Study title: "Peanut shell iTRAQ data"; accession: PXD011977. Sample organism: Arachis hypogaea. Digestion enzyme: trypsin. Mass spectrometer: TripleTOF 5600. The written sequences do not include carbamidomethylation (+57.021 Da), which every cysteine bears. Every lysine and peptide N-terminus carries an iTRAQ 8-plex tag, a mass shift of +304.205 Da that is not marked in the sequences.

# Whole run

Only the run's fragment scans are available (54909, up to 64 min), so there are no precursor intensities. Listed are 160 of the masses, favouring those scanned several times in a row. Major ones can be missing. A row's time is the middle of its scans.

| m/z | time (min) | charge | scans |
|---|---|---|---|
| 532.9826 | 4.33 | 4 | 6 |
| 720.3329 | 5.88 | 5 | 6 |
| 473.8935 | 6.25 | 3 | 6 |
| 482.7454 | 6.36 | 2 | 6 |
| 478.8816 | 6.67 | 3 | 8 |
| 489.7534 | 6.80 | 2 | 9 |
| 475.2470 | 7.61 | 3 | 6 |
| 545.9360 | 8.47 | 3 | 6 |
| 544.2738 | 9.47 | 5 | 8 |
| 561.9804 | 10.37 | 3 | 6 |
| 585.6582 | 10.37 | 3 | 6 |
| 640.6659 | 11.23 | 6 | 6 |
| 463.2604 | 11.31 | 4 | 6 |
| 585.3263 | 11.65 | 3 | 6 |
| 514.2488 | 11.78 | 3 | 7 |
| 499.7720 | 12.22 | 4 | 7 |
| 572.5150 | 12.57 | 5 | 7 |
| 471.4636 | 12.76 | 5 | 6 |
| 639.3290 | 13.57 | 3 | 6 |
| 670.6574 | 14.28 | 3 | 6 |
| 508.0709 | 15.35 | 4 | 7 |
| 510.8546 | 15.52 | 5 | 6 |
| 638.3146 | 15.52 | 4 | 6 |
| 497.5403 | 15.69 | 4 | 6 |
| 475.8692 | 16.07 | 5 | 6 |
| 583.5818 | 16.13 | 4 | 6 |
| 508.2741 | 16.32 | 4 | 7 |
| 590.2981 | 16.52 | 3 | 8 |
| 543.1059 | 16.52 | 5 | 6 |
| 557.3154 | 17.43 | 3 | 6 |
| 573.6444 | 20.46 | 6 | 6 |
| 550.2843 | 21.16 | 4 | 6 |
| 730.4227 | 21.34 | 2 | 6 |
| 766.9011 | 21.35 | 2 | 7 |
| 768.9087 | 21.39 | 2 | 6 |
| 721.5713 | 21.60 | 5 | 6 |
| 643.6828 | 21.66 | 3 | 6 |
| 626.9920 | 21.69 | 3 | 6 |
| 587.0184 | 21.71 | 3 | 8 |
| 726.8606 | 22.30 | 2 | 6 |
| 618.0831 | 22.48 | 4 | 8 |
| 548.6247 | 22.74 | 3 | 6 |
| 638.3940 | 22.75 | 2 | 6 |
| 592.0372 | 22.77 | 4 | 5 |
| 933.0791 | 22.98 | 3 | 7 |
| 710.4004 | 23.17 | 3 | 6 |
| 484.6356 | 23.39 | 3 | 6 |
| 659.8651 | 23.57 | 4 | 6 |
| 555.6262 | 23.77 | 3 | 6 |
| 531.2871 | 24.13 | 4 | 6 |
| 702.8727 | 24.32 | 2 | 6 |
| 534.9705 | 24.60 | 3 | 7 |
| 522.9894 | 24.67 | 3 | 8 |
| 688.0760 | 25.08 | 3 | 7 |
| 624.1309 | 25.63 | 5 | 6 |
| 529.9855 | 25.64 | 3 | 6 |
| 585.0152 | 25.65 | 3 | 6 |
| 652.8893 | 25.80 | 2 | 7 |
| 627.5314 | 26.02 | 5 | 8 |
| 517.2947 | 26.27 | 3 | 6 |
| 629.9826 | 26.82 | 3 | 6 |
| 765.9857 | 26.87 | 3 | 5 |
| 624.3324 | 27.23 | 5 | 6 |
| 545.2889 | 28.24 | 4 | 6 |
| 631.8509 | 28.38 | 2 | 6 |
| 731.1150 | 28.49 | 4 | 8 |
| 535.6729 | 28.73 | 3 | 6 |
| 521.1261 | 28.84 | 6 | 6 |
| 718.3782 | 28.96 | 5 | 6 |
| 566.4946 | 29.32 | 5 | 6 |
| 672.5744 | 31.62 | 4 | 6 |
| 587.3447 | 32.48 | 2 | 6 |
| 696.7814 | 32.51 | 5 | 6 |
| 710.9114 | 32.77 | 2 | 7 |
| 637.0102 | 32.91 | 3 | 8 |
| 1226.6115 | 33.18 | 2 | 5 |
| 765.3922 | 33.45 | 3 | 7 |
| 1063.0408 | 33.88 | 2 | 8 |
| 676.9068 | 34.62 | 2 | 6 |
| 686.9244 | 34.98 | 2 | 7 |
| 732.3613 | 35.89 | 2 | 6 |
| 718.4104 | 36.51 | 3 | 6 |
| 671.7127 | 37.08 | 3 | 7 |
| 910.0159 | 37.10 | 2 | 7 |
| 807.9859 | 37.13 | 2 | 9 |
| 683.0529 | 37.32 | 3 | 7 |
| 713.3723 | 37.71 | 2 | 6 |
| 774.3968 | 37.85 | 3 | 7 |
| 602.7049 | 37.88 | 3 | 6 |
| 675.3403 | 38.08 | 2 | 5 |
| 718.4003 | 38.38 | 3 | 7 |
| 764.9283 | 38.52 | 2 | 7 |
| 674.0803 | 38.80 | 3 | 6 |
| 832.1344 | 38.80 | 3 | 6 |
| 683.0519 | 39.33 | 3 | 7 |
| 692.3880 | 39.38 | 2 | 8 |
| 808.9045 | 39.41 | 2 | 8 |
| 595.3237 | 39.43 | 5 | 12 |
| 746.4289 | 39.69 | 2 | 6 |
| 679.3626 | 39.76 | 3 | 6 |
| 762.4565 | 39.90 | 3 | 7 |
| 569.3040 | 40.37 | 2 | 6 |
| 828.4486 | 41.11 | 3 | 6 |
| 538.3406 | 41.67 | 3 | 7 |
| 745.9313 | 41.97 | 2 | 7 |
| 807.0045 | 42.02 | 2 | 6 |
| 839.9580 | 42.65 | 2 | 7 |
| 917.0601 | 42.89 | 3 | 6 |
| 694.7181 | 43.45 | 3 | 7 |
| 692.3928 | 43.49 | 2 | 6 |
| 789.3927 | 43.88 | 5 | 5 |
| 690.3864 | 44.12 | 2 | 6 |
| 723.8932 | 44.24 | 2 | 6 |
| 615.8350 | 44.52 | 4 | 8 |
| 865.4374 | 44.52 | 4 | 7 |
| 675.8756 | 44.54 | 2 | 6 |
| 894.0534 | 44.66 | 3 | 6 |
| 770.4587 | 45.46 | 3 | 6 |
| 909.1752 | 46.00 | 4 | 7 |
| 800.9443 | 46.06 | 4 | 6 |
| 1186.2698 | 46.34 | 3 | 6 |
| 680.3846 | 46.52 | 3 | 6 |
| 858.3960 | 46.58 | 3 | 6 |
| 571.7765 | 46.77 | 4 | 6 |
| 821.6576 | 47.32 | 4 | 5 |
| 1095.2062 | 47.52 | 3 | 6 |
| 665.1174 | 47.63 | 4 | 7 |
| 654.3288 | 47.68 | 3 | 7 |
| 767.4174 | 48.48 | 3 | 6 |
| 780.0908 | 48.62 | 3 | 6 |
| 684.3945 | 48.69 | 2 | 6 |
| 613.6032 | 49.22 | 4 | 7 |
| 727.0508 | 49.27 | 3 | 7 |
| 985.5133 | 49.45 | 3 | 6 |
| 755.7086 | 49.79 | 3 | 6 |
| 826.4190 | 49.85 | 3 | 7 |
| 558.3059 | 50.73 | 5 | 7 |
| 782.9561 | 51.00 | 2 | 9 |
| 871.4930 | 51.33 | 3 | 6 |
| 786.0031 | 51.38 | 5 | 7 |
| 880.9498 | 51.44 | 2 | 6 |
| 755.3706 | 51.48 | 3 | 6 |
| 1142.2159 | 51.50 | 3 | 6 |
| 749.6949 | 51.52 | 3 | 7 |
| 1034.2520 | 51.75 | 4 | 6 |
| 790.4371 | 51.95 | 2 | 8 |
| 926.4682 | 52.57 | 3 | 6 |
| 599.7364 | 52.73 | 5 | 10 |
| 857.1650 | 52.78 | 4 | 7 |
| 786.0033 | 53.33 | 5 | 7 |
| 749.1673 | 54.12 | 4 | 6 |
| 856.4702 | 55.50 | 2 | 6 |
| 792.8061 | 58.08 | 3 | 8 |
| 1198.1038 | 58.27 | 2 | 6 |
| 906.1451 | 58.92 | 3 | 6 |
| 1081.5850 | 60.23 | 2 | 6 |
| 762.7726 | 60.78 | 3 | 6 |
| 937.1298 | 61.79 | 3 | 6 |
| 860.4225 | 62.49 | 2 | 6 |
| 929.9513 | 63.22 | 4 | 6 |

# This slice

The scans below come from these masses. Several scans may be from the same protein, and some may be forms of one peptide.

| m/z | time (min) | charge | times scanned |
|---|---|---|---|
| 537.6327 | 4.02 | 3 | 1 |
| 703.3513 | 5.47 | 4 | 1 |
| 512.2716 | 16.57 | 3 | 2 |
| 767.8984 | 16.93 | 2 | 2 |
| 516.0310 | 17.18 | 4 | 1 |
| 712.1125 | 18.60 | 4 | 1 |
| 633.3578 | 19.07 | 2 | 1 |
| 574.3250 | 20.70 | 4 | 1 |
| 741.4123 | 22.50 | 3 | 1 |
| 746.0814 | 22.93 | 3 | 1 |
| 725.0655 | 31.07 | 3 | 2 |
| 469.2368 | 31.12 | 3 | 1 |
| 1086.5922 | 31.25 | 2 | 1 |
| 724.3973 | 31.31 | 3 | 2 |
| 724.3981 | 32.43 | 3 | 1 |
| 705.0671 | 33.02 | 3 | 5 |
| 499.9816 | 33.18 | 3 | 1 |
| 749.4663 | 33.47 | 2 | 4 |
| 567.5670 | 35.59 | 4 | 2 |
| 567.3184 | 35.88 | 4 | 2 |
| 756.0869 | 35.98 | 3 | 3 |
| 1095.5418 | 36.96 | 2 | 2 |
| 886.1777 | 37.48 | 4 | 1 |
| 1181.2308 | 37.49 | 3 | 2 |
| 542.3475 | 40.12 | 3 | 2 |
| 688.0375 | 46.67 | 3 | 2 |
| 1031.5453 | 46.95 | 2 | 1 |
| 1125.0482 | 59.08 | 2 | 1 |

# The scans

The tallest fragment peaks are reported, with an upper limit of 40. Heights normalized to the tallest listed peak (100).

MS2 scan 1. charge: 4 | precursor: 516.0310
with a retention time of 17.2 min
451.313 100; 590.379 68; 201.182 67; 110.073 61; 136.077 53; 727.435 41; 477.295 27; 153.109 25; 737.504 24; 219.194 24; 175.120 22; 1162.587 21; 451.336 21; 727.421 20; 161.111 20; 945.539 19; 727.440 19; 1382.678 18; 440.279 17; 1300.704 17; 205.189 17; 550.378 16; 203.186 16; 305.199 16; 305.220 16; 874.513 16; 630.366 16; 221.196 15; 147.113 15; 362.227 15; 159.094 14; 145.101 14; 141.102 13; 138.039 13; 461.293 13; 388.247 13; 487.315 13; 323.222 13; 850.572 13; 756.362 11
Peak assignments: {"451.313": "y1", "550.378": "y2", "477.295": "b2", "590.379": "b3", "727.440": "b4", "874.513": "b5", "945.539": "b6", "1162.587": "b8", "1382.678": "b10", "756.362": "b11^2+", "110.073": "Imm-H", "136.077": "Imm-Y"}
Sequences that fit:
1. TALHFACGYGEVK (0.90)

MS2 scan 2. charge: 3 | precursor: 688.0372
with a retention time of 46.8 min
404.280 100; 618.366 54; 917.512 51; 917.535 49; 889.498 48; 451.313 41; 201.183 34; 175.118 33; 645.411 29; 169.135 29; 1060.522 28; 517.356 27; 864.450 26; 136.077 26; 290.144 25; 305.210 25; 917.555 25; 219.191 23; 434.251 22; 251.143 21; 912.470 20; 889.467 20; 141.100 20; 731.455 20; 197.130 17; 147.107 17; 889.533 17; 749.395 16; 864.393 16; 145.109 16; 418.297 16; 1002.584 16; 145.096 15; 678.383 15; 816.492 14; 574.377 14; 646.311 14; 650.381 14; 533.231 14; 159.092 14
Peak assignments: {"175.118": "y1", "290.144": "y2", "533.231": "y4", "646.311": "y5", "1060.522": "y9", "404.280": "b1", "517.356": "b2", "574.377": "b3", "645.411": "b4", "889.498": "b6", "1002.584": "b7", "305.210": "whole tag"}
Sequences that fit:
1. VLGAEDLPVFALQDDR (0.99)

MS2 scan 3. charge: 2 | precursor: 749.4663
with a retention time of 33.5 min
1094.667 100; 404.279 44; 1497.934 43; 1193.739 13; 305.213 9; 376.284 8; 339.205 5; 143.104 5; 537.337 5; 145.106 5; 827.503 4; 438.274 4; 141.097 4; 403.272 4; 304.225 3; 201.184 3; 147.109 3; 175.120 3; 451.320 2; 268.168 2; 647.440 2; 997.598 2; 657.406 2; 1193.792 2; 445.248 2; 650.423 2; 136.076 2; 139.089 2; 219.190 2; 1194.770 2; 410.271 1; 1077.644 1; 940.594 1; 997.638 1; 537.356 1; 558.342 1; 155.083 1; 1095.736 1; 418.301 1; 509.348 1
Peak assignments: {"175.120": "y1", "445.248": "y4", "558.342": "y5", "657.406": "y6", "827.503": "y8", "997.598": "y10", "1094.667": "y11", "404.279": "b1", "940.594": "b7", "1077.644": "y11-17", "376.284": "a1", "1497.934": "p", "537.337": "int. PGLAVV", "305.213": "whole tag"}
Sequences that fit:
1. VPGLAVVIVGNR (0.99)

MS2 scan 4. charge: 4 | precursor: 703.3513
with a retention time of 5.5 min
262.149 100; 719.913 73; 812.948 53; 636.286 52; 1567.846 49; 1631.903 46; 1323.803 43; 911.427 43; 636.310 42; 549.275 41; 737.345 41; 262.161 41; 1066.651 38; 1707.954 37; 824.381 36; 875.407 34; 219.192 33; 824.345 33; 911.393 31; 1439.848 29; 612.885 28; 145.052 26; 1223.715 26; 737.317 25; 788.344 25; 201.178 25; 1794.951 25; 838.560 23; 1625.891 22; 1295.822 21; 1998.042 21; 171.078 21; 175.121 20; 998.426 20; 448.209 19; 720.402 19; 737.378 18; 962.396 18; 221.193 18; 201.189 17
Peak assignments: {"175.121": "y1", "262.149": "y2", "448.209": "y4", "636.286": "y6", "737.345": "y7", "824.381": "y8", "911.393": "y9", "998.426": "y10", "838.560": "b2", "1066.651": "b4", "612.885": "b6^2+", "1323.803": "b7", "719.913": "b8^2+", "1567.846": "b9", "812.948": "b10^2+", "1707.954": "b11-18", "1794.951": "b12-18"}
Sequences that fit:
1. TKVETGVDEGTSSSSTSTADSR (0.99)

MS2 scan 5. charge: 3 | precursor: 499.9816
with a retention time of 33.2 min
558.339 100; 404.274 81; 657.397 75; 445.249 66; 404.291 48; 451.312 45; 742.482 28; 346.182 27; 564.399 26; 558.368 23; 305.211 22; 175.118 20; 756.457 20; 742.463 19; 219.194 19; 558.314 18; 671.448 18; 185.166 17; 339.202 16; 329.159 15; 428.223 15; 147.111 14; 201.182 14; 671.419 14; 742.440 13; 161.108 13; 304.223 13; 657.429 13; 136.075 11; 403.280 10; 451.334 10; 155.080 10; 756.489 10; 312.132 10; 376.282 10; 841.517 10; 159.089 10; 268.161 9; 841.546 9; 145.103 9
Same neutral mass as scan 3, at another charge and at about the same time. Shared peaks include scan 3's b1, y1, y4, y5 and y6.
Peak assignments: {"175.118": "y1", "346.182": "y3", "445.249": "y4", "558.339": "y5", "657.397": "y6", "404.274": "b1", "671.448": "b4", "742.482": "b5", "841.546": "b6", "329.159": "y3-17", "428.223": "y4-17", "376.282": "a1", "155.080": "int. PG", "339.202": "int. PGLA", "305.211": "whole tag"}
Sequences that fit:
1. VPGLAVVIVGNR (0.99)

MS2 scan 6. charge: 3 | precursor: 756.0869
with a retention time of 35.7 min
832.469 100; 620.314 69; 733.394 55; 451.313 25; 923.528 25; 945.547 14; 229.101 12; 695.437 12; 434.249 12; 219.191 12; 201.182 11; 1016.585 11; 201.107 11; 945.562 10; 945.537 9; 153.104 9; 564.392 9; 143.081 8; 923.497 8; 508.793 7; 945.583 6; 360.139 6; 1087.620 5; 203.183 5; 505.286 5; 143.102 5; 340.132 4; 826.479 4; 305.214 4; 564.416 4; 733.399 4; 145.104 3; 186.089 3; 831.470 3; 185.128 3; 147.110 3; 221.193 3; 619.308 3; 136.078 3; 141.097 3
Peak assignments: {"451.313": "y1", "564.392": "y2", "695.437": "y3", "826.479": "y4", "923.528": "y5", "434.249": "b1", "505.286": "b2", "620.314": "b3", "733.399": "b4", "832.469": "b5", "945.562": "b6", "1016.585": "b7", "1087.620": "b8", "143.081": "int. AA", "185.128": "int. IA", "229.101": "int. PM", "360.139": "int. PMM"}
Sequences that fit:
1. EADIVIAAAGQPMMIK (0.99)

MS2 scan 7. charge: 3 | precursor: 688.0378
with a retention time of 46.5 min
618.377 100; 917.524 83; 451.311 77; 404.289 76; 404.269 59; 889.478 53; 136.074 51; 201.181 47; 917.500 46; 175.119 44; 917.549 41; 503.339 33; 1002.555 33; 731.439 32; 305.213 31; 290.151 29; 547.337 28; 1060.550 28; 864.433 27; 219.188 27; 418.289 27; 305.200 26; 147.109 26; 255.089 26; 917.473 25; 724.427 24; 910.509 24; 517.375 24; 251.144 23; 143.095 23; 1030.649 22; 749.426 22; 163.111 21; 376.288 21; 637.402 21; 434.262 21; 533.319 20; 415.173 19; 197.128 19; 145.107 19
Same precursor as scan 2 and at about the same time. Recurring here: scan 2's b1, b6, y1 and y2.
Peak assignments: {"175.119": "y1", "290.151": "y2", "864.433": "y7", "1060.550": "y9", "404.289": "b1", "517.375": "b2", "889.478": "b6", "376.288": "a1"}
Sequences that fit:
1. VLGAEDLPVFALQDDR (0.90)

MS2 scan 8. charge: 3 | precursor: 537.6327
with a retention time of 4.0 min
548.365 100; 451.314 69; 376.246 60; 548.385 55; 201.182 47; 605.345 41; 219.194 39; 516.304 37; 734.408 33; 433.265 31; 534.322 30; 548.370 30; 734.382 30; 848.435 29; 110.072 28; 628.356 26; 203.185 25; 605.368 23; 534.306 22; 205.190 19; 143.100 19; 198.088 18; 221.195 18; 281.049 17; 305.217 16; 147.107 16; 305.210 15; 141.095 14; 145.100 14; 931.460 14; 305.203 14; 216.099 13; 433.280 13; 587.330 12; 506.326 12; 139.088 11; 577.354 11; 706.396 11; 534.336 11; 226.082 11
Peak assignments: {"451.314": "y1", "548.370": "y2", "376.246": "b1", "433.265": "b2", "534.322": "b3", "605.345": "b4", "734.408": "b5", "848.435": "b6", "516.304": "b3-18", "587.330": "b4-18", "931.460": "b7-18", "506.326": "a3", "577.354": "a4", "706.396": "a5", "305.210": "whole tag"}
Sequences that fit:
1. AGTAENTNPK (0.99)

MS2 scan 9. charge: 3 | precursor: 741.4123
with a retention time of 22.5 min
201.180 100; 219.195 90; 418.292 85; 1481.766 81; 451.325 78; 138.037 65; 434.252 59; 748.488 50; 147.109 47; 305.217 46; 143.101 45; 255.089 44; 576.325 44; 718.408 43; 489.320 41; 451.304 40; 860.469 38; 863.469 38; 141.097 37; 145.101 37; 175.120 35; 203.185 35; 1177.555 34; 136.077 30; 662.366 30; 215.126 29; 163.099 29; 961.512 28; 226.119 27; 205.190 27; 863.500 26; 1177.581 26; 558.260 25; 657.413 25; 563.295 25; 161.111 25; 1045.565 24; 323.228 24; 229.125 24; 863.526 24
Peak assignments: {"451.325": "y1", "748.488": "y4", "434.252": "b1", "576.325": "b3", "718.408": "b5", "860.469": "b7", "1045.565": "b9"}
Sequences that fit:
1. EAAAAAAANPQGFPSLK (0.90)

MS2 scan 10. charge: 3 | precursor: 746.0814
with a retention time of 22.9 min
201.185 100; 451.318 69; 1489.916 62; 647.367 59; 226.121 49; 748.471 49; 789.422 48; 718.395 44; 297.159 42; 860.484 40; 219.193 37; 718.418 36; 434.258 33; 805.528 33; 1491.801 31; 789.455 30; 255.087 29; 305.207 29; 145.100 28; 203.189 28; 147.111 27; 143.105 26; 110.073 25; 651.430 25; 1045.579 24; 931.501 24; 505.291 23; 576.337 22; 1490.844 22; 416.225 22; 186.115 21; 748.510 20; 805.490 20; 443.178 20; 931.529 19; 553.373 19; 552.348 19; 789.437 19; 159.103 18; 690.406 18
Peak assignments: {"451.318": "y1", "651.430": "y3", "434.258": "b1", "505.291": "b2", "576.337": "b3", "647.367": "b4", "718.395": "b5", "789.437": "b6", "860.484": "b7", "931.529": "b8", "690.406": "a5"}
Sequences that fit:
1. EAAAAAAANPQAFPSLK (0.99)

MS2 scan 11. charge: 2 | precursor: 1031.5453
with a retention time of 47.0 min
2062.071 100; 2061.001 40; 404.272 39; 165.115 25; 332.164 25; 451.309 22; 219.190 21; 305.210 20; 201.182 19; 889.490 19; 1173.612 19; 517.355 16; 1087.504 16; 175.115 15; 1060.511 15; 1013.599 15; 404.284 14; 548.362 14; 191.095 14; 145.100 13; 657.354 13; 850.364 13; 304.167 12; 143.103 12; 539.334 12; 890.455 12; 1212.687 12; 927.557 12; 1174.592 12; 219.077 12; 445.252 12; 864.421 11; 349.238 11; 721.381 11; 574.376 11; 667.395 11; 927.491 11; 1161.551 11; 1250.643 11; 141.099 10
The same neutral mass as scan 2, in a different charge state and at about the same time. The peaks in common include that scan's b1, b3 and b6.
Peak assignments: {"864.421": "y7", "1173.612": "y10", "404.284": "b1", "574.376": "b3", "889.490": "b6", "305.210": "whole tag"}
Sequences that fit:
1. VLGAEDLPVFALQDDR (0.90)

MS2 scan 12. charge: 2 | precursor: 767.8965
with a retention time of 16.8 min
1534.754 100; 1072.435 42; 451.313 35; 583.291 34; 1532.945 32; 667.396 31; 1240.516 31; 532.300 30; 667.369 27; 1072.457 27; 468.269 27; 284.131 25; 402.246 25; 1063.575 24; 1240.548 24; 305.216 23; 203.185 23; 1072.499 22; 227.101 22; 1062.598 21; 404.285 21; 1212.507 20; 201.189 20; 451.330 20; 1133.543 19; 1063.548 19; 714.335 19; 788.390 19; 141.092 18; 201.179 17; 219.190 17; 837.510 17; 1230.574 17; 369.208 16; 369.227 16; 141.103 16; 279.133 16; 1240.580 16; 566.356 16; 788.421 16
Peak assignments: {"402.246": "y4", "788.390": "y8", "404.285": "b1", "1133.543": "b8"}
Sequences that fit:
1. VDIDEAADVAGR (0.90)

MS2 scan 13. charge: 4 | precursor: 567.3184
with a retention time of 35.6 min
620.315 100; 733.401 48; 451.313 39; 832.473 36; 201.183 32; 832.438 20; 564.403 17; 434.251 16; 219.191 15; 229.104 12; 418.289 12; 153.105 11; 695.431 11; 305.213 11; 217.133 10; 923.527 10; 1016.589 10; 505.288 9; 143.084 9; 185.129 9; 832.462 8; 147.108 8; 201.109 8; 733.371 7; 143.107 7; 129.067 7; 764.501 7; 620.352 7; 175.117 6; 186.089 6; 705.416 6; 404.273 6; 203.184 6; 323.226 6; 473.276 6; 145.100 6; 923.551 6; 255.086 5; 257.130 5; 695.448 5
Same neutral mass as scan 6, at another charge and at about the same time. The peaks in common include that scan's b3, b4, b5, b7, y1, y2, y3 and y5.
Peak assignments: {"451.313": "y1", "564.403": "y2", "695.448": "y3", "923.527": "y5", "434.251": "b1", "505.288": "b2", "620.315": "b3", "733.401": "b4", "832.473": "b5", "1016.589": "b7", "185.129": "int. IA", "305.213": "whole tag"}
Sequences that fit:
1. EADIVIAAAGQPMMIK (0.99)

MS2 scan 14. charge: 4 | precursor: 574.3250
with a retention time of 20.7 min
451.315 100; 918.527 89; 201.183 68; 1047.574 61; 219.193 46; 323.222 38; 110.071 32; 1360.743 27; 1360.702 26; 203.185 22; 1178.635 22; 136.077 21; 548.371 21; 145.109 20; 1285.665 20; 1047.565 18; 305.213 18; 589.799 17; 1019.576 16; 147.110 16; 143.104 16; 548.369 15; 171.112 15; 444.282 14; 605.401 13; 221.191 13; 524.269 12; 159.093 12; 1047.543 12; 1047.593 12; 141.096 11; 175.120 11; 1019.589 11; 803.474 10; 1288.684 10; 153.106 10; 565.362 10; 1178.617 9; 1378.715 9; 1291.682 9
Peak assignments: {"451.315": "y1", "548.371": "y2", "605.401": "y3", "918.527": "b5", "1047.574": "b6", "1178.617": "b7", "589.799": "b7^2+", "1291.682": "b8", "1378.715": "b9", "1360.702": "b9-18", "1019.576": "a6", "305.213": "whole tag"}
Sequences that fit:
1. RLTQDEMLSLPTGPK (0.99)

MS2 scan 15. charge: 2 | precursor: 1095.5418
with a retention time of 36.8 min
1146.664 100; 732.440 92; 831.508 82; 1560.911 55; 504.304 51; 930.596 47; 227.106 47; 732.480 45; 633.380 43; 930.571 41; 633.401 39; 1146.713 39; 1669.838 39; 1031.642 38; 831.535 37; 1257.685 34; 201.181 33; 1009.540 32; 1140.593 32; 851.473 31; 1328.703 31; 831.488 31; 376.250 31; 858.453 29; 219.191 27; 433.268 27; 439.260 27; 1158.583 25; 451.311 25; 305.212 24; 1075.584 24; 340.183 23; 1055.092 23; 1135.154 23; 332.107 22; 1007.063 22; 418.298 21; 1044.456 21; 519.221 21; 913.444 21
Peak assignments: {"1044.456": "y9", "376.250": "b1", "633.380": "b4", "831.535": "b6", "930.596": "b7", "1031.642": "b8", "1146.664": "b9", "519.221": "int. PSYGN", "305.212": "whole tag"}
Sequences that fit:
1. ASGLVVVTDPSYGNCIYA (0.90)

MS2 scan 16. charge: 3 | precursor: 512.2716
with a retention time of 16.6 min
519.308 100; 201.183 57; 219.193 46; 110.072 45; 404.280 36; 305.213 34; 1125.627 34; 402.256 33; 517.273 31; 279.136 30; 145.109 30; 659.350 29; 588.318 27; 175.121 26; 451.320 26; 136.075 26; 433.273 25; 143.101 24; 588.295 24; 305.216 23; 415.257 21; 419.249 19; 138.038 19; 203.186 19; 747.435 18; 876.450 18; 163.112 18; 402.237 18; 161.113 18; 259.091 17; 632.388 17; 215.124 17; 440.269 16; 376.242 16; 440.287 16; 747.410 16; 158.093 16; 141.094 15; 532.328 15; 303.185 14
Peak assignments: {"175.121": "y1", "517.273": "y5", "588.318": "y6", "659.350": "y7", "404.280": "b1", "519.308": "b2", "632.388": "b3", "747.410": "b4", "876.450": "b5", "158.093": "y1-17", "305.213": "whole tag"}
Sequences that fit:
1. VDIDEAADVAGR (0.90)

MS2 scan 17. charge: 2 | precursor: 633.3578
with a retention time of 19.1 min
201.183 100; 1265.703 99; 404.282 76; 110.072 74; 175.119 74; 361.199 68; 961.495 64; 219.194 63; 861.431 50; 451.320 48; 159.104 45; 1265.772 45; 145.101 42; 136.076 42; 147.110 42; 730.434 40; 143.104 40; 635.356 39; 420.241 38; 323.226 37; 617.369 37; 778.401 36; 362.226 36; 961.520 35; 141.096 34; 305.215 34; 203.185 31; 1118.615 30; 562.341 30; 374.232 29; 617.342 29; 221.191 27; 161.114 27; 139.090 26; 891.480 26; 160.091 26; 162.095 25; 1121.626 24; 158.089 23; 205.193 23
Peak assignments: {"175.119": "y1", "617.369": "y5", "730.434": "y6", "778.401": "b4", "891.480": "b5", "158.089": "y1-17", "1265.703": "p"}
Sequences that fit:
1. ACIELLSR (0.85)

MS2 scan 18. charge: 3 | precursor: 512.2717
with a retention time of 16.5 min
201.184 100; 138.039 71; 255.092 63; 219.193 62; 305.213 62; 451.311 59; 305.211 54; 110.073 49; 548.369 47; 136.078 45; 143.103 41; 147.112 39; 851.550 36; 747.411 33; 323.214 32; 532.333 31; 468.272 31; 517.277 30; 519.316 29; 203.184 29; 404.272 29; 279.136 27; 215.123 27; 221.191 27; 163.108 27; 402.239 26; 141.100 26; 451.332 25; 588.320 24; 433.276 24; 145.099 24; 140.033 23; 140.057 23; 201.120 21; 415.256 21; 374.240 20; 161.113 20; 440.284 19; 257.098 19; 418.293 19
The same precursor as scan 16 and at about the same time. Recurring here: scan 16's b2, b4, y5 and y6.
Peak assignments: {"402.239": "y4", "517.277": "y5", "588.320": "y6", "519.316": "b2", "747.411": "b4", "305.213": "whole tag"}
Sequences that fit:
1. VDIDEAADVAGR (0.90)

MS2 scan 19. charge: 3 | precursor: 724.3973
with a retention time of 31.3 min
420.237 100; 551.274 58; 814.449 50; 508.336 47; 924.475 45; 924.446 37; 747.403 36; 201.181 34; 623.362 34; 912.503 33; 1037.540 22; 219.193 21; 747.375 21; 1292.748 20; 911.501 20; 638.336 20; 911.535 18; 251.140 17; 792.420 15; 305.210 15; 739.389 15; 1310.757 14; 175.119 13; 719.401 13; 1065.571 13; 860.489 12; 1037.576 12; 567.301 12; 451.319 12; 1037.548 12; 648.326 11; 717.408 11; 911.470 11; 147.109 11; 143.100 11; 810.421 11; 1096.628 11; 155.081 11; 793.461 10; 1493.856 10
Peak assignments: {"451.319": "y1", "508.336": "y2", "420.237": "b1", "567.301": "b2", "638.336": "b3", "739.389": "b4", "810.421": "b5", "924.475": "b6", "1037.548": "b7", "792.420": "b5-18", "305.210": "whole tag"}
Sequences that fit:
1. DFATANLIGATGLNGK (0.90)

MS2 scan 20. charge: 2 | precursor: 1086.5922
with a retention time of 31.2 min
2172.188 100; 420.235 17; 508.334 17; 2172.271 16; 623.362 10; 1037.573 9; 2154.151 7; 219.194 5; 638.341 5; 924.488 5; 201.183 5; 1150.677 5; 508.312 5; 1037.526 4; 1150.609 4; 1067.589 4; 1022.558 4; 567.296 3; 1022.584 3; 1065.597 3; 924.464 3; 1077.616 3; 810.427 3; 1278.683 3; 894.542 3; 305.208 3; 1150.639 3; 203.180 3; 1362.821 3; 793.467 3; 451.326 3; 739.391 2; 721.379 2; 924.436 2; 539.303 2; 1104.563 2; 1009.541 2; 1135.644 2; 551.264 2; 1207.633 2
Compared with scan 19, the neutral mass is about 1.00 Da heavier. The peaks in common include scan 19's b1, b2, b3, b4, b5, b6, y1 and y2.
Peak assignments: {"451.326": "y1", "508.334": "y2", "623.362": "y3", "793.467": "y5", "1022.584": "y8", "1135.644": "y9", "420.235": "b1", "567.296": "b2", "638.341": "b3", "739.391": "b4", "810.427": "b5", "924.464": "b6", "1037.573": "b7", "1150.639": "b8", "1207.633": "b9", "1278.683": "b10", "721.379": "b4-18", "539.303": "a2", "1077.616": "p-18^2+", "2172.188": "p", "305.208": "whole tag"}
Sequences that fit:
1. DFATANLIGATGLN[Deamidated]GK (0.99)

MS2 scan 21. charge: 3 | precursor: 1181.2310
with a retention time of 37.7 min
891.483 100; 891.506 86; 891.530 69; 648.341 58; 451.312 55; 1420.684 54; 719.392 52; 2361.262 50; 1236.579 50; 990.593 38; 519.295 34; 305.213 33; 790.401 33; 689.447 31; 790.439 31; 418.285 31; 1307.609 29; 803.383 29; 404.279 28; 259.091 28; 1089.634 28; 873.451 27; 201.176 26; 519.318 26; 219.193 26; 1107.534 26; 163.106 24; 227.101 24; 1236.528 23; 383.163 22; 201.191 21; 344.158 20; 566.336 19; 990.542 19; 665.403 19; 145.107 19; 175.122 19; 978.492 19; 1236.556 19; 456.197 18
Peak assignments: {"451.312": "y1", "566.336": "y2", "665.403": "y3", "891.506": "y5", "990.593": "y6", "1089.634": "y7", "404.279": "b1", "519.318": "b2", "648.341": "b3", "719.392": "b4", "790.439": "b5", "891.483": "b6", "978.492": "b7", "1107.534": "b8", "1236.579": "b9", "1307.609": "b10", "1420.684": "b11", "873.451": "b6-18", "227.101": "int. PE", "259.091": "int. EE"}
Sequences that fit:
1. VDEAATSEEALNADASQDAEMVVPEVDK (0.99)

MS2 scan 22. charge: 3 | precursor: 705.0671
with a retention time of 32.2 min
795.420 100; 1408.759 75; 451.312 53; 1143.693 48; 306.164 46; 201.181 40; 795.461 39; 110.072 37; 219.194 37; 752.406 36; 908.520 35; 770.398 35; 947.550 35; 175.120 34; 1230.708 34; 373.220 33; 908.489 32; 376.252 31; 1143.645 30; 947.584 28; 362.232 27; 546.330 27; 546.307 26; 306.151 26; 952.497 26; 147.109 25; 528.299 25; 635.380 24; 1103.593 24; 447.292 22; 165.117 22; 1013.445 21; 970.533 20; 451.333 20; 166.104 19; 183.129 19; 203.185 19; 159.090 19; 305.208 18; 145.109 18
Peak assignments: no ion series assigned
Sequences that fit: none found

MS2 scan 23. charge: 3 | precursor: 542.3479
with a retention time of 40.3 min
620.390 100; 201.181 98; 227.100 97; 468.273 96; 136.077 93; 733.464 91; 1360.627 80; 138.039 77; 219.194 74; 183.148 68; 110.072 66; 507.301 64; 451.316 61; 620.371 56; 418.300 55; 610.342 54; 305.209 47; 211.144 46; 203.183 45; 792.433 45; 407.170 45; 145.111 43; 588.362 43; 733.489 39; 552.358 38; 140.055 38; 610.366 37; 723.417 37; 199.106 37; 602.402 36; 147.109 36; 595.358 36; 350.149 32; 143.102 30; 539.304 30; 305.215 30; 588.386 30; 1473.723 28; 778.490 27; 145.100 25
Peak assignments: {"451.316": "y1", "507.301": "b2", "620.390": "b3", "733.464": "b4", "305.215": "whole tag"}
Sequences that fit:
1. TTLLLALSGK (0.90)

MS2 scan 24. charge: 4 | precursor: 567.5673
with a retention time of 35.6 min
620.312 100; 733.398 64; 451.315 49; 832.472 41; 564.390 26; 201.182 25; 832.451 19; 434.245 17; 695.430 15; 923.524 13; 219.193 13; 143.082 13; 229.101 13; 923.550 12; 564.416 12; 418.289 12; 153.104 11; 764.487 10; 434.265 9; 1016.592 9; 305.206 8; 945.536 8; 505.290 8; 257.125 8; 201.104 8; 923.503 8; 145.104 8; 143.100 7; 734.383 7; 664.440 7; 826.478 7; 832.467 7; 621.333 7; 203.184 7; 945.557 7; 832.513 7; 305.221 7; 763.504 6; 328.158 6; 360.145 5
Peak assignments: {"451.315": "y1", "564.390": "y2", "695.430": "y3", "826.478": "y4", "923.524": "y5", "434.245": "b1", "505.290": "b2", "620.312": "b3", "733.398": "b4", "832.472": "b5", "945.557": "b6", "1016.592": "b7", "201.104": "int. PM-28", "229.101": "int. PM", "257.125": "int. AGQ", "328.158": "int. AAGQ"}
Sequences that fit:
1. EADIVIAAAGQPMMIK isolated at M+1 (0.95)

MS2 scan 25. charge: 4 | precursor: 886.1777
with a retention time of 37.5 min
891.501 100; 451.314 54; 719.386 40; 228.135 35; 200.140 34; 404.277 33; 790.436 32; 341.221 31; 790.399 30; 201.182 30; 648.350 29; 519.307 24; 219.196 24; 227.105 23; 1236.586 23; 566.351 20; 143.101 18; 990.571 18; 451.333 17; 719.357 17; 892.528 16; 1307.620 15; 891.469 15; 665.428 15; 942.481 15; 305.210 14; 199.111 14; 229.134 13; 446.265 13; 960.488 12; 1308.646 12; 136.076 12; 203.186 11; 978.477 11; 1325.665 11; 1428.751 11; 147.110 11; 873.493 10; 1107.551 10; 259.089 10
The same neutral mass as scan 21, in a different charge state and at about the same time. The peaks in common include scan 21's b6, b8, b9, b10, y1, y2, y5 and y6.
Peak assignments: {"451.314": "y1", "566.351": "y2", "891.501": "y5", "446.265": "y5^2+", "990.571": "y6", "404.277": "b1", "519.307": "b2", "648.350": "b3", "719.386": "b4", "790.436": "b5", "891.469": "b6", "1107.551": "b8", "1236.586": "b9", "1307.620": "b10", "873.493": "y5-18", "960.488": "b7-18", "200.140": "int. LN-28", "228.135": "int. LN", "259.089": "int. EE", "305.210": "whole tag"}
Sequences that fit:
1. VDEAATSEEALNADASQDAEMVVPEVDK (0.90)

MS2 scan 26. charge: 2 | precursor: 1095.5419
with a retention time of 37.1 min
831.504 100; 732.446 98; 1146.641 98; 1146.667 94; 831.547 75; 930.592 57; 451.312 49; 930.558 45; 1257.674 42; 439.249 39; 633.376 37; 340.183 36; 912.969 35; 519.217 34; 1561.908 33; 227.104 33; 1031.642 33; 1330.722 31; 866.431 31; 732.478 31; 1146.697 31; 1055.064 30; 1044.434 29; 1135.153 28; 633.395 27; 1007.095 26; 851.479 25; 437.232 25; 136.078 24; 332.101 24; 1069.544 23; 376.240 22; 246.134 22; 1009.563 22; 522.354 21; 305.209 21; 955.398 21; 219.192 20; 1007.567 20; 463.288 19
Same precursor as scan 15 and at about the same time. Shared peaks include scan 15's b4, b7, b8, b9 and y9.
Peak assignments: {"1044.434": "y9", "463.288": "b2", "633.395": "b4", "732.446": "b5", "930.592": "b7", "1031.642": "b8", "1146.667": "b9", "332.101": "int. GNC", "519.217": "int. PSYGN", "136.078": "Imm-Y"}
Sequences that fit:
1. ASGLVVVTDPSYGNCIYA (0.90)

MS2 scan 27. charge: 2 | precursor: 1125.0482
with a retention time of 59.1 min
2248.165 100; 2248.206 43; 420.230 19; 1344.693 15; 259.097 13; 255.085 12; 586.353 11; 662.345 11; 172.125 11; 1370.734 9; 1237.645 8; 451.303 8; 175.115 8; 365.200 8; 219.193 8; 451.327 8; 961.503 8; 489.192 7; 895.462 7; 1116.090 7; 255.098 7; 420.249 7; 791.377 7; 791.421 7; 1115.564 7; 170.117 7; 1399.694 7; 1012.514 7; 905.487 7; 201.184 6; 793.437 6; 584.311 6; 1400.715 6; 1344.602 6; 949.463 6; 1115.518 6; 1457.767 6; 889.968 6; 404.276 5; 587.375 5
Peak assignments: {"1457.767": "y12", "420.249": "b1", "791.421": "b4", "1237.645": "b8", "1400.715": "b9", "1116.090": "p-17^2+"}
Sequences that fit:
1. DLEEIGFEYFDQLVAR isolated at M+1 (0.70)

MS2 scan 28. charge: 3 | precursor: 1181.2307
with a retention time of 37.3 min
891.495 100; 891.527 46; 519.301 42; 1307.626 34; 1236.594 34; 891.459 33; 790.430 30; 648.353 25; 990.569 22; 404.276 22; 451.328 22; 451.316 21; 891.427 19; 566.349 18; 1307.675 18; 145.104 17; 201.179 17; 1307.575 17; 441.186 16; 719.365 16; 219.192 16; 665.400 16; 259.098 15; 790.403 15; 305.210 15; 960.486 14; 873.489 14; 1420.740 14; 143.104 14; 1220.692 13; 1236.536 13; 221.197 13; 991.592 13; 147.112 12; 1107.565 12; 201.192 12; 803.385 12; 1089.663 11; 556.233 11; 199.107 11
The same precursor as scan 21 and at about the same time. Shared peaks include that scan's b3, b5, b9, b10, y1, y2, y3 and y5.
Peak assignments: {"451.316": "y1", "566.349": "y2", "665.400": "y3", "891.495": "y5", "990.569": "y6", "1089.663": "y7", "1220.692": "y8", "1420.740": "y10", "404.276": "b1", "519.301": "b2", "648.353": "b3", "790.430": "b5", "891.459": "b6", "1107.565": "b8", "1236.594": "b9", "1307.626": "b10", "873.489": "y5-18", "960.486": "b7-18", "305.210": "whole tag"}
Sequences that fit:
1. VDEAATSEEALNADASQDAEMVVPEVDK (0.99)

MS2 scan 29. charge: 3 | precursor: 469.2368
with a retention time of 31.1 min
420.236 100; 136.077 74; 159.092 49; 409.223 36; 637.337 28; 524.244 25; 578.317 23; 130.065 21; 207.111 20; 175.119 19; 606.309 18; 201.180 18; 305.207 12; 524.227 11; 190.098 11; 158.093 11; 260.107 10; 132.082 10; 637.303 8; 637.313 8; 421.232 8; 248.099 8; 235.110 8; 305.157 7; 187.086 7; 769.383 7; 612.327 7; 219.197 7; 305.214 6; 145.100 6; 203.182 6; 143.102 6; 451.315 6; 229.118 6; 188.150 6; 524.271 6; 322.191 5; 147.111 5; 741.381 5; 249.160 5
Peak assignments: {"175.119": "y1", "322.191": "y2", "409.223": "y3", "524.244": "y4", "637.337": "y5", "420.236": "b1", "606.309": "b2", "769.383": "b3", "158.093": "y1-17", "305.157": "y2-17", "578.317": "a2", "741.381": "a3", "207.111": "int. SF-28", "229.118": "int. LD", "235.110": "int. SF", "136.077": "Imm-Y", "159.092": "Imm-W", "305.214": "whole tag"}
Sequences that fit:
1. DWYLDSFR (0.99)

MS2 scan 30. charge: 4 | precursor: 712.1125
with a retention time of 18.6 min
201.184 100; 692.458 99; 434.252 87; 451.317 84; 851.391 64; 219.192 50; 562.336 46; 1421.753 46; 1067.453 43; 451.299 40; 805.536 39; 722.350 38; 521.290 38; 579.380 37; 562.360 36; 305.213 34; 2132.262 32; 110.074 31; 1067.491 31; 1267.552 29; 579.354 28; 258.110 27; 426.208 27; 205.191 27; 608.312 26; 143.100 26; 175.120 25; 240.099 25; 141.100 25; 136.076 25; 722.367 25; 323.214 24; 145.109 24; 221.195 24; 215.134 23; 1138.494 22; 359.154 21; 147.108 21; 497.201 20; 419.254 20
Peak assignments: {"451.317": "y1", "579.380": "y2", "692.458": "y3", "805.536": "y4", "434.252": "b1", "521.290": "b2", "608.312": "b3", "722.367": "b4", "851.391": "b5", "1067.491": "b7", "1267.552": "b9", "562.360": "y2-17", "451.299": "y5-17^2+", "579.354": "y7-18^2+", "258.110": "int. EQ", "359.154": "int. TQE", "305.213": "whole tag"}
Sequences that fit:
1. ESSNETDAEQSSTQEILLQK (0.99)

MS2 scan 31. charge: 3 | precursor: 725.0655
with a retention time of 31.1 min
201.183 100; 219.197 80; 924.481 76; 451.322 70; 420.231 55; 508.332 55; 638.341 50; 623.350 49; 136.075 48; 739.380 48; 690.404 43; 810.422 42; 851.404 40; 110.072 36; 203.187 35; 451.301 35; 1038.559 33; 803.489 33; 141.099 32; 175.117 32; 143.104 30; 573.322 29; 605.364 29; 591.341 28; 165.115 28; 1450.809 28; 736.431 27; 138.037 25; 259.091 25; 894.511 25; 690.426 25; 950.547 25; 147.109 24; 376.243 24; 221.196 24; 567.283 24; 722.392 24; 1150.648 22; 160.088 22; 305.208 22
Peak assignments: {"451.322": "y1", "508.332": "y2", "623.350": "y3", "736.431": "y4", "894.511": "y6", "420.231": "b1", "638.341": "b3", "739.380": "b4", "810.422": "b5", "924.481": "b6", "1150.648": "b8", "305.208": "whole tag"}
Sequences that fit:
1. DFATANLIGATGLN[Deamidated]GK isolated at M+1 (0.75)

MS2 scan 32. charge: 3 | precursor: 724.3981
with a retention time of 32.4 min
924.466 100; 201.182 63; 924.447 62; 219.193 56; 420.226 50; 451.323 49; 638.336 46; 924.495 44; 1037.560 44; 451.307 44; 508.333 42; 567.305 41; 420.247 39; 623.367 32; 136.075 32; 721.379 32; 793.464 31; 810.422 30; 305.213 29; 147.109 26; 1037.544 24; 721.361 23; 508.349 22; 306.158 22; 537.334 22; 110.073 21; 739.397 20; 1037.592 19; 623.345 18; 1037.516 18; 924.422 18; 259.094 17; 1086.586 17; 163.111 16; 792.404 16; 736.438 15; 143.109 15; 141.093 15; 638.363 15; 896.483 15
Same precursor as scan 19. Shared peaks include that scan's b2, b3, b4, b5, b6, b7, y1 and y2.
Peak assignments: {"451.323": "y1", "508.333": "y2", "420.247": "b1", "567.305": "b2", "638.336": "b3", "739.397": "b4", "810.422": "b5", "924.466": "b6", "1037.560": "b7", "721.379": "b4-18", "792.404": "b5-18", "305.213": "whole tag"}
Sequences that fit:
1. DFATANLIGATGLNGK (0.90)

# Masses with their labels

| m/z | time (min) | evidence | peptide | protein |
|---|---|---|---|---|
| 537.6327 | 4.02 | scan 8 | AGTAENTNPK | Ankyrin repeat domain-containing protein 2B (A0A445CY91) |
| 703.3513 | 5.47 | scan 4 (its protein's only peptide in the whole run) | TKVETGVDEGTSSSSTSTADSR | RING-type E3 ubiquitin transferase (A0A445ET05) (rests on one peptide) |
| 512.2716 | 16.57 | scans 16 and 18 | VDIDEAADVAGR | Thioredoxin domain-containing protein (A0A445DNB6) |
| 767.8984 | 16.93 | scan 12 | VDIDEAADVAGR | Thioredoxin domain-containing protein (A0A445DNB6) |
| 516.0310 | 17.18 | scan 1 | TALHFACGYGEVK | Ankyrin repeat domain-containing protein 2B (A0A445CY91) |
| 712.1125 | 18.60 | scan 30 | ESSNETDAEQSSTQEILLQK | Uncharacterized protein (A0A445DN07) |
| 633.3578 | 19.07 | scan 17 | ACIELLSR | Uncharacterized protein (A0A445CME0) |
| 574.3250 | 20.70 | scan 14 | RLTQDEMLSLPTGPK | Uncharacterized protein (A0A445DN07) |
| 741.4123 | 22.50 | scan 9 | EAAAAAAANPQGFPSLK | a variant or close relative of Uncharacterized protein (A0A445DN07) |
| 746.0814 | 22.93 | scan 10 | EAAAAAAANPQAFPSLK | Uncharacterized protein (A0A445DN07) |
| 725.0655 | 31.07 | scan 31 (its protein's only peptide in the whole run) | DFATANLIGATGLN[Deamidated]GK isolated at M+1 (uncertain) | Alpha-galactosidase (A0A444X0K5), if the peptide is right (rests on one peptide) |
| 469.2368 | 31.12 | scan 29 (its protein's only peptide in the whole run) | DWYLDSFR | Protein-serine/threonine kinase (A0A445A0T6) (rests on one peptide) |
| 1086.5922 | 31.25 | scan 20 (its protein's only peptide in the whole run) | DFATANLIGATGLN[Deamidated]GK | Alpha-galactosidase (A0A444X0K5) (rests on one peptide) |
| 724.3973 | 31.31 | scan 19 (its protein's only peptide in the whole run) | DFATANLIGATGLNGK | Alpha-galactosidase (A0A444X0K5) (rests on one peptide) |
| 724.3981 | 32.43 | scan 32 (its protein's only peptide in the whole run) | DFATANLIGATGLNGK | Alpha-galactosidase (A0A444X0K5) (rests on one peptide) |
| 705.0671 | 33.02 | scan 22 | unlabelled | - |
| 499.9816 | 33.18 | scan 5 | VPGLAVVIVGNR | Uncharacterized protein (A0A445CME0) |
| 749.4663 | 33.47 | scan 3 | VPGLAVVIVGNR | Uncharacterized protein (A0A445CME0) |
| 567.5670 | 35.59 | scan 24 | EADIVIAAAGQPMMIK isolated at M+1 | Uncharacterized protein (A0A445CME0) |
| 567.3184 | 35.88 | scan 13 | EADIVIAAAGQPMMIK | Uncharacterized protein (A0A445CME0) |
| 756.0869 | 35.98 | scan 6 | EADIVIAAAGQPMMIK | Uncharacterized protein (A0A445CME0) |
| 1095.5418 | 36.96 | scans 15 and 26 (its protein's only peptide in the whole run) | ASGLVVVTDPSYGNCIYA | X8 domain-containing protein (A0A445CHM5) (rests on one peptide) |
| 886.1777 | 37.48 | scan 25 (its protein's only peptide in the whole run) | VDEAATSEEALNADASQDAEMVVPEVDK | UBA domain-containing protein (A0A444ZRV1) (rests on one peptide) |
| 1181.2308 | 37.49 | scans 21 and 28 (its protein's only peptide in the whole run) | VDEAATSEEALNADASQDAEMVVPEVDK | UBA domain-containing protein (A0A444ZRV1) (rests on one peptide) |
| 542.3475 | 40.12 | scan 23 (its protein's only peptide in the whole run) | TTLLLALSGK | ABC transporter domain-containing protein (A0A445BQG0) (rests on one peptide) |
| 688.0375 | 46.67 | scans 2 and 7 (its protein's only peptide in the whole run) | VLGAEDLPVFALQDDR | K Homology domain-containing protein (A0A444YKH6) (rests on one peptide) |
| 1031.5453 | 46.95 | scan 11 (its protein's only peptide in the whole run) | VLGAEDLPVFALQDDR | K Homology domain-containing protein (A0A444YKH6) (rests on one peptide) |
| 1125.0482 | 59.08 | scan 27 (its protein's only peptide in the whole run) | DLEEIGFEYFDQLVAR isolated at M+1 (uncertain) | Disease resistance RPP13-like protein (A0A445AK86), if the peptide is right (rests on one peptide) |

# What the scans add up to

- Scans 1 and 8: 2 peptides of Ankyrin repeat domain-containing protein 2B (Ahy_A05g021723, A0A445CY91). These scans cover residues 15-24 and 256-268 of its 345 residues.
- Scans 3, 5, 6, 13, 17 and 24: 3 peptides of Uncharacterized protein (Ahy_A06g027028, A0A445CME0). These scans cover residues 32-43, 182-189 and 239-254 of its 330 residues.
- Scans 9, 10, 14 and 30: 4 peptides of Uncharacterized protein (Ahy_A03g010635, A0A445DN07) or of its close relatives.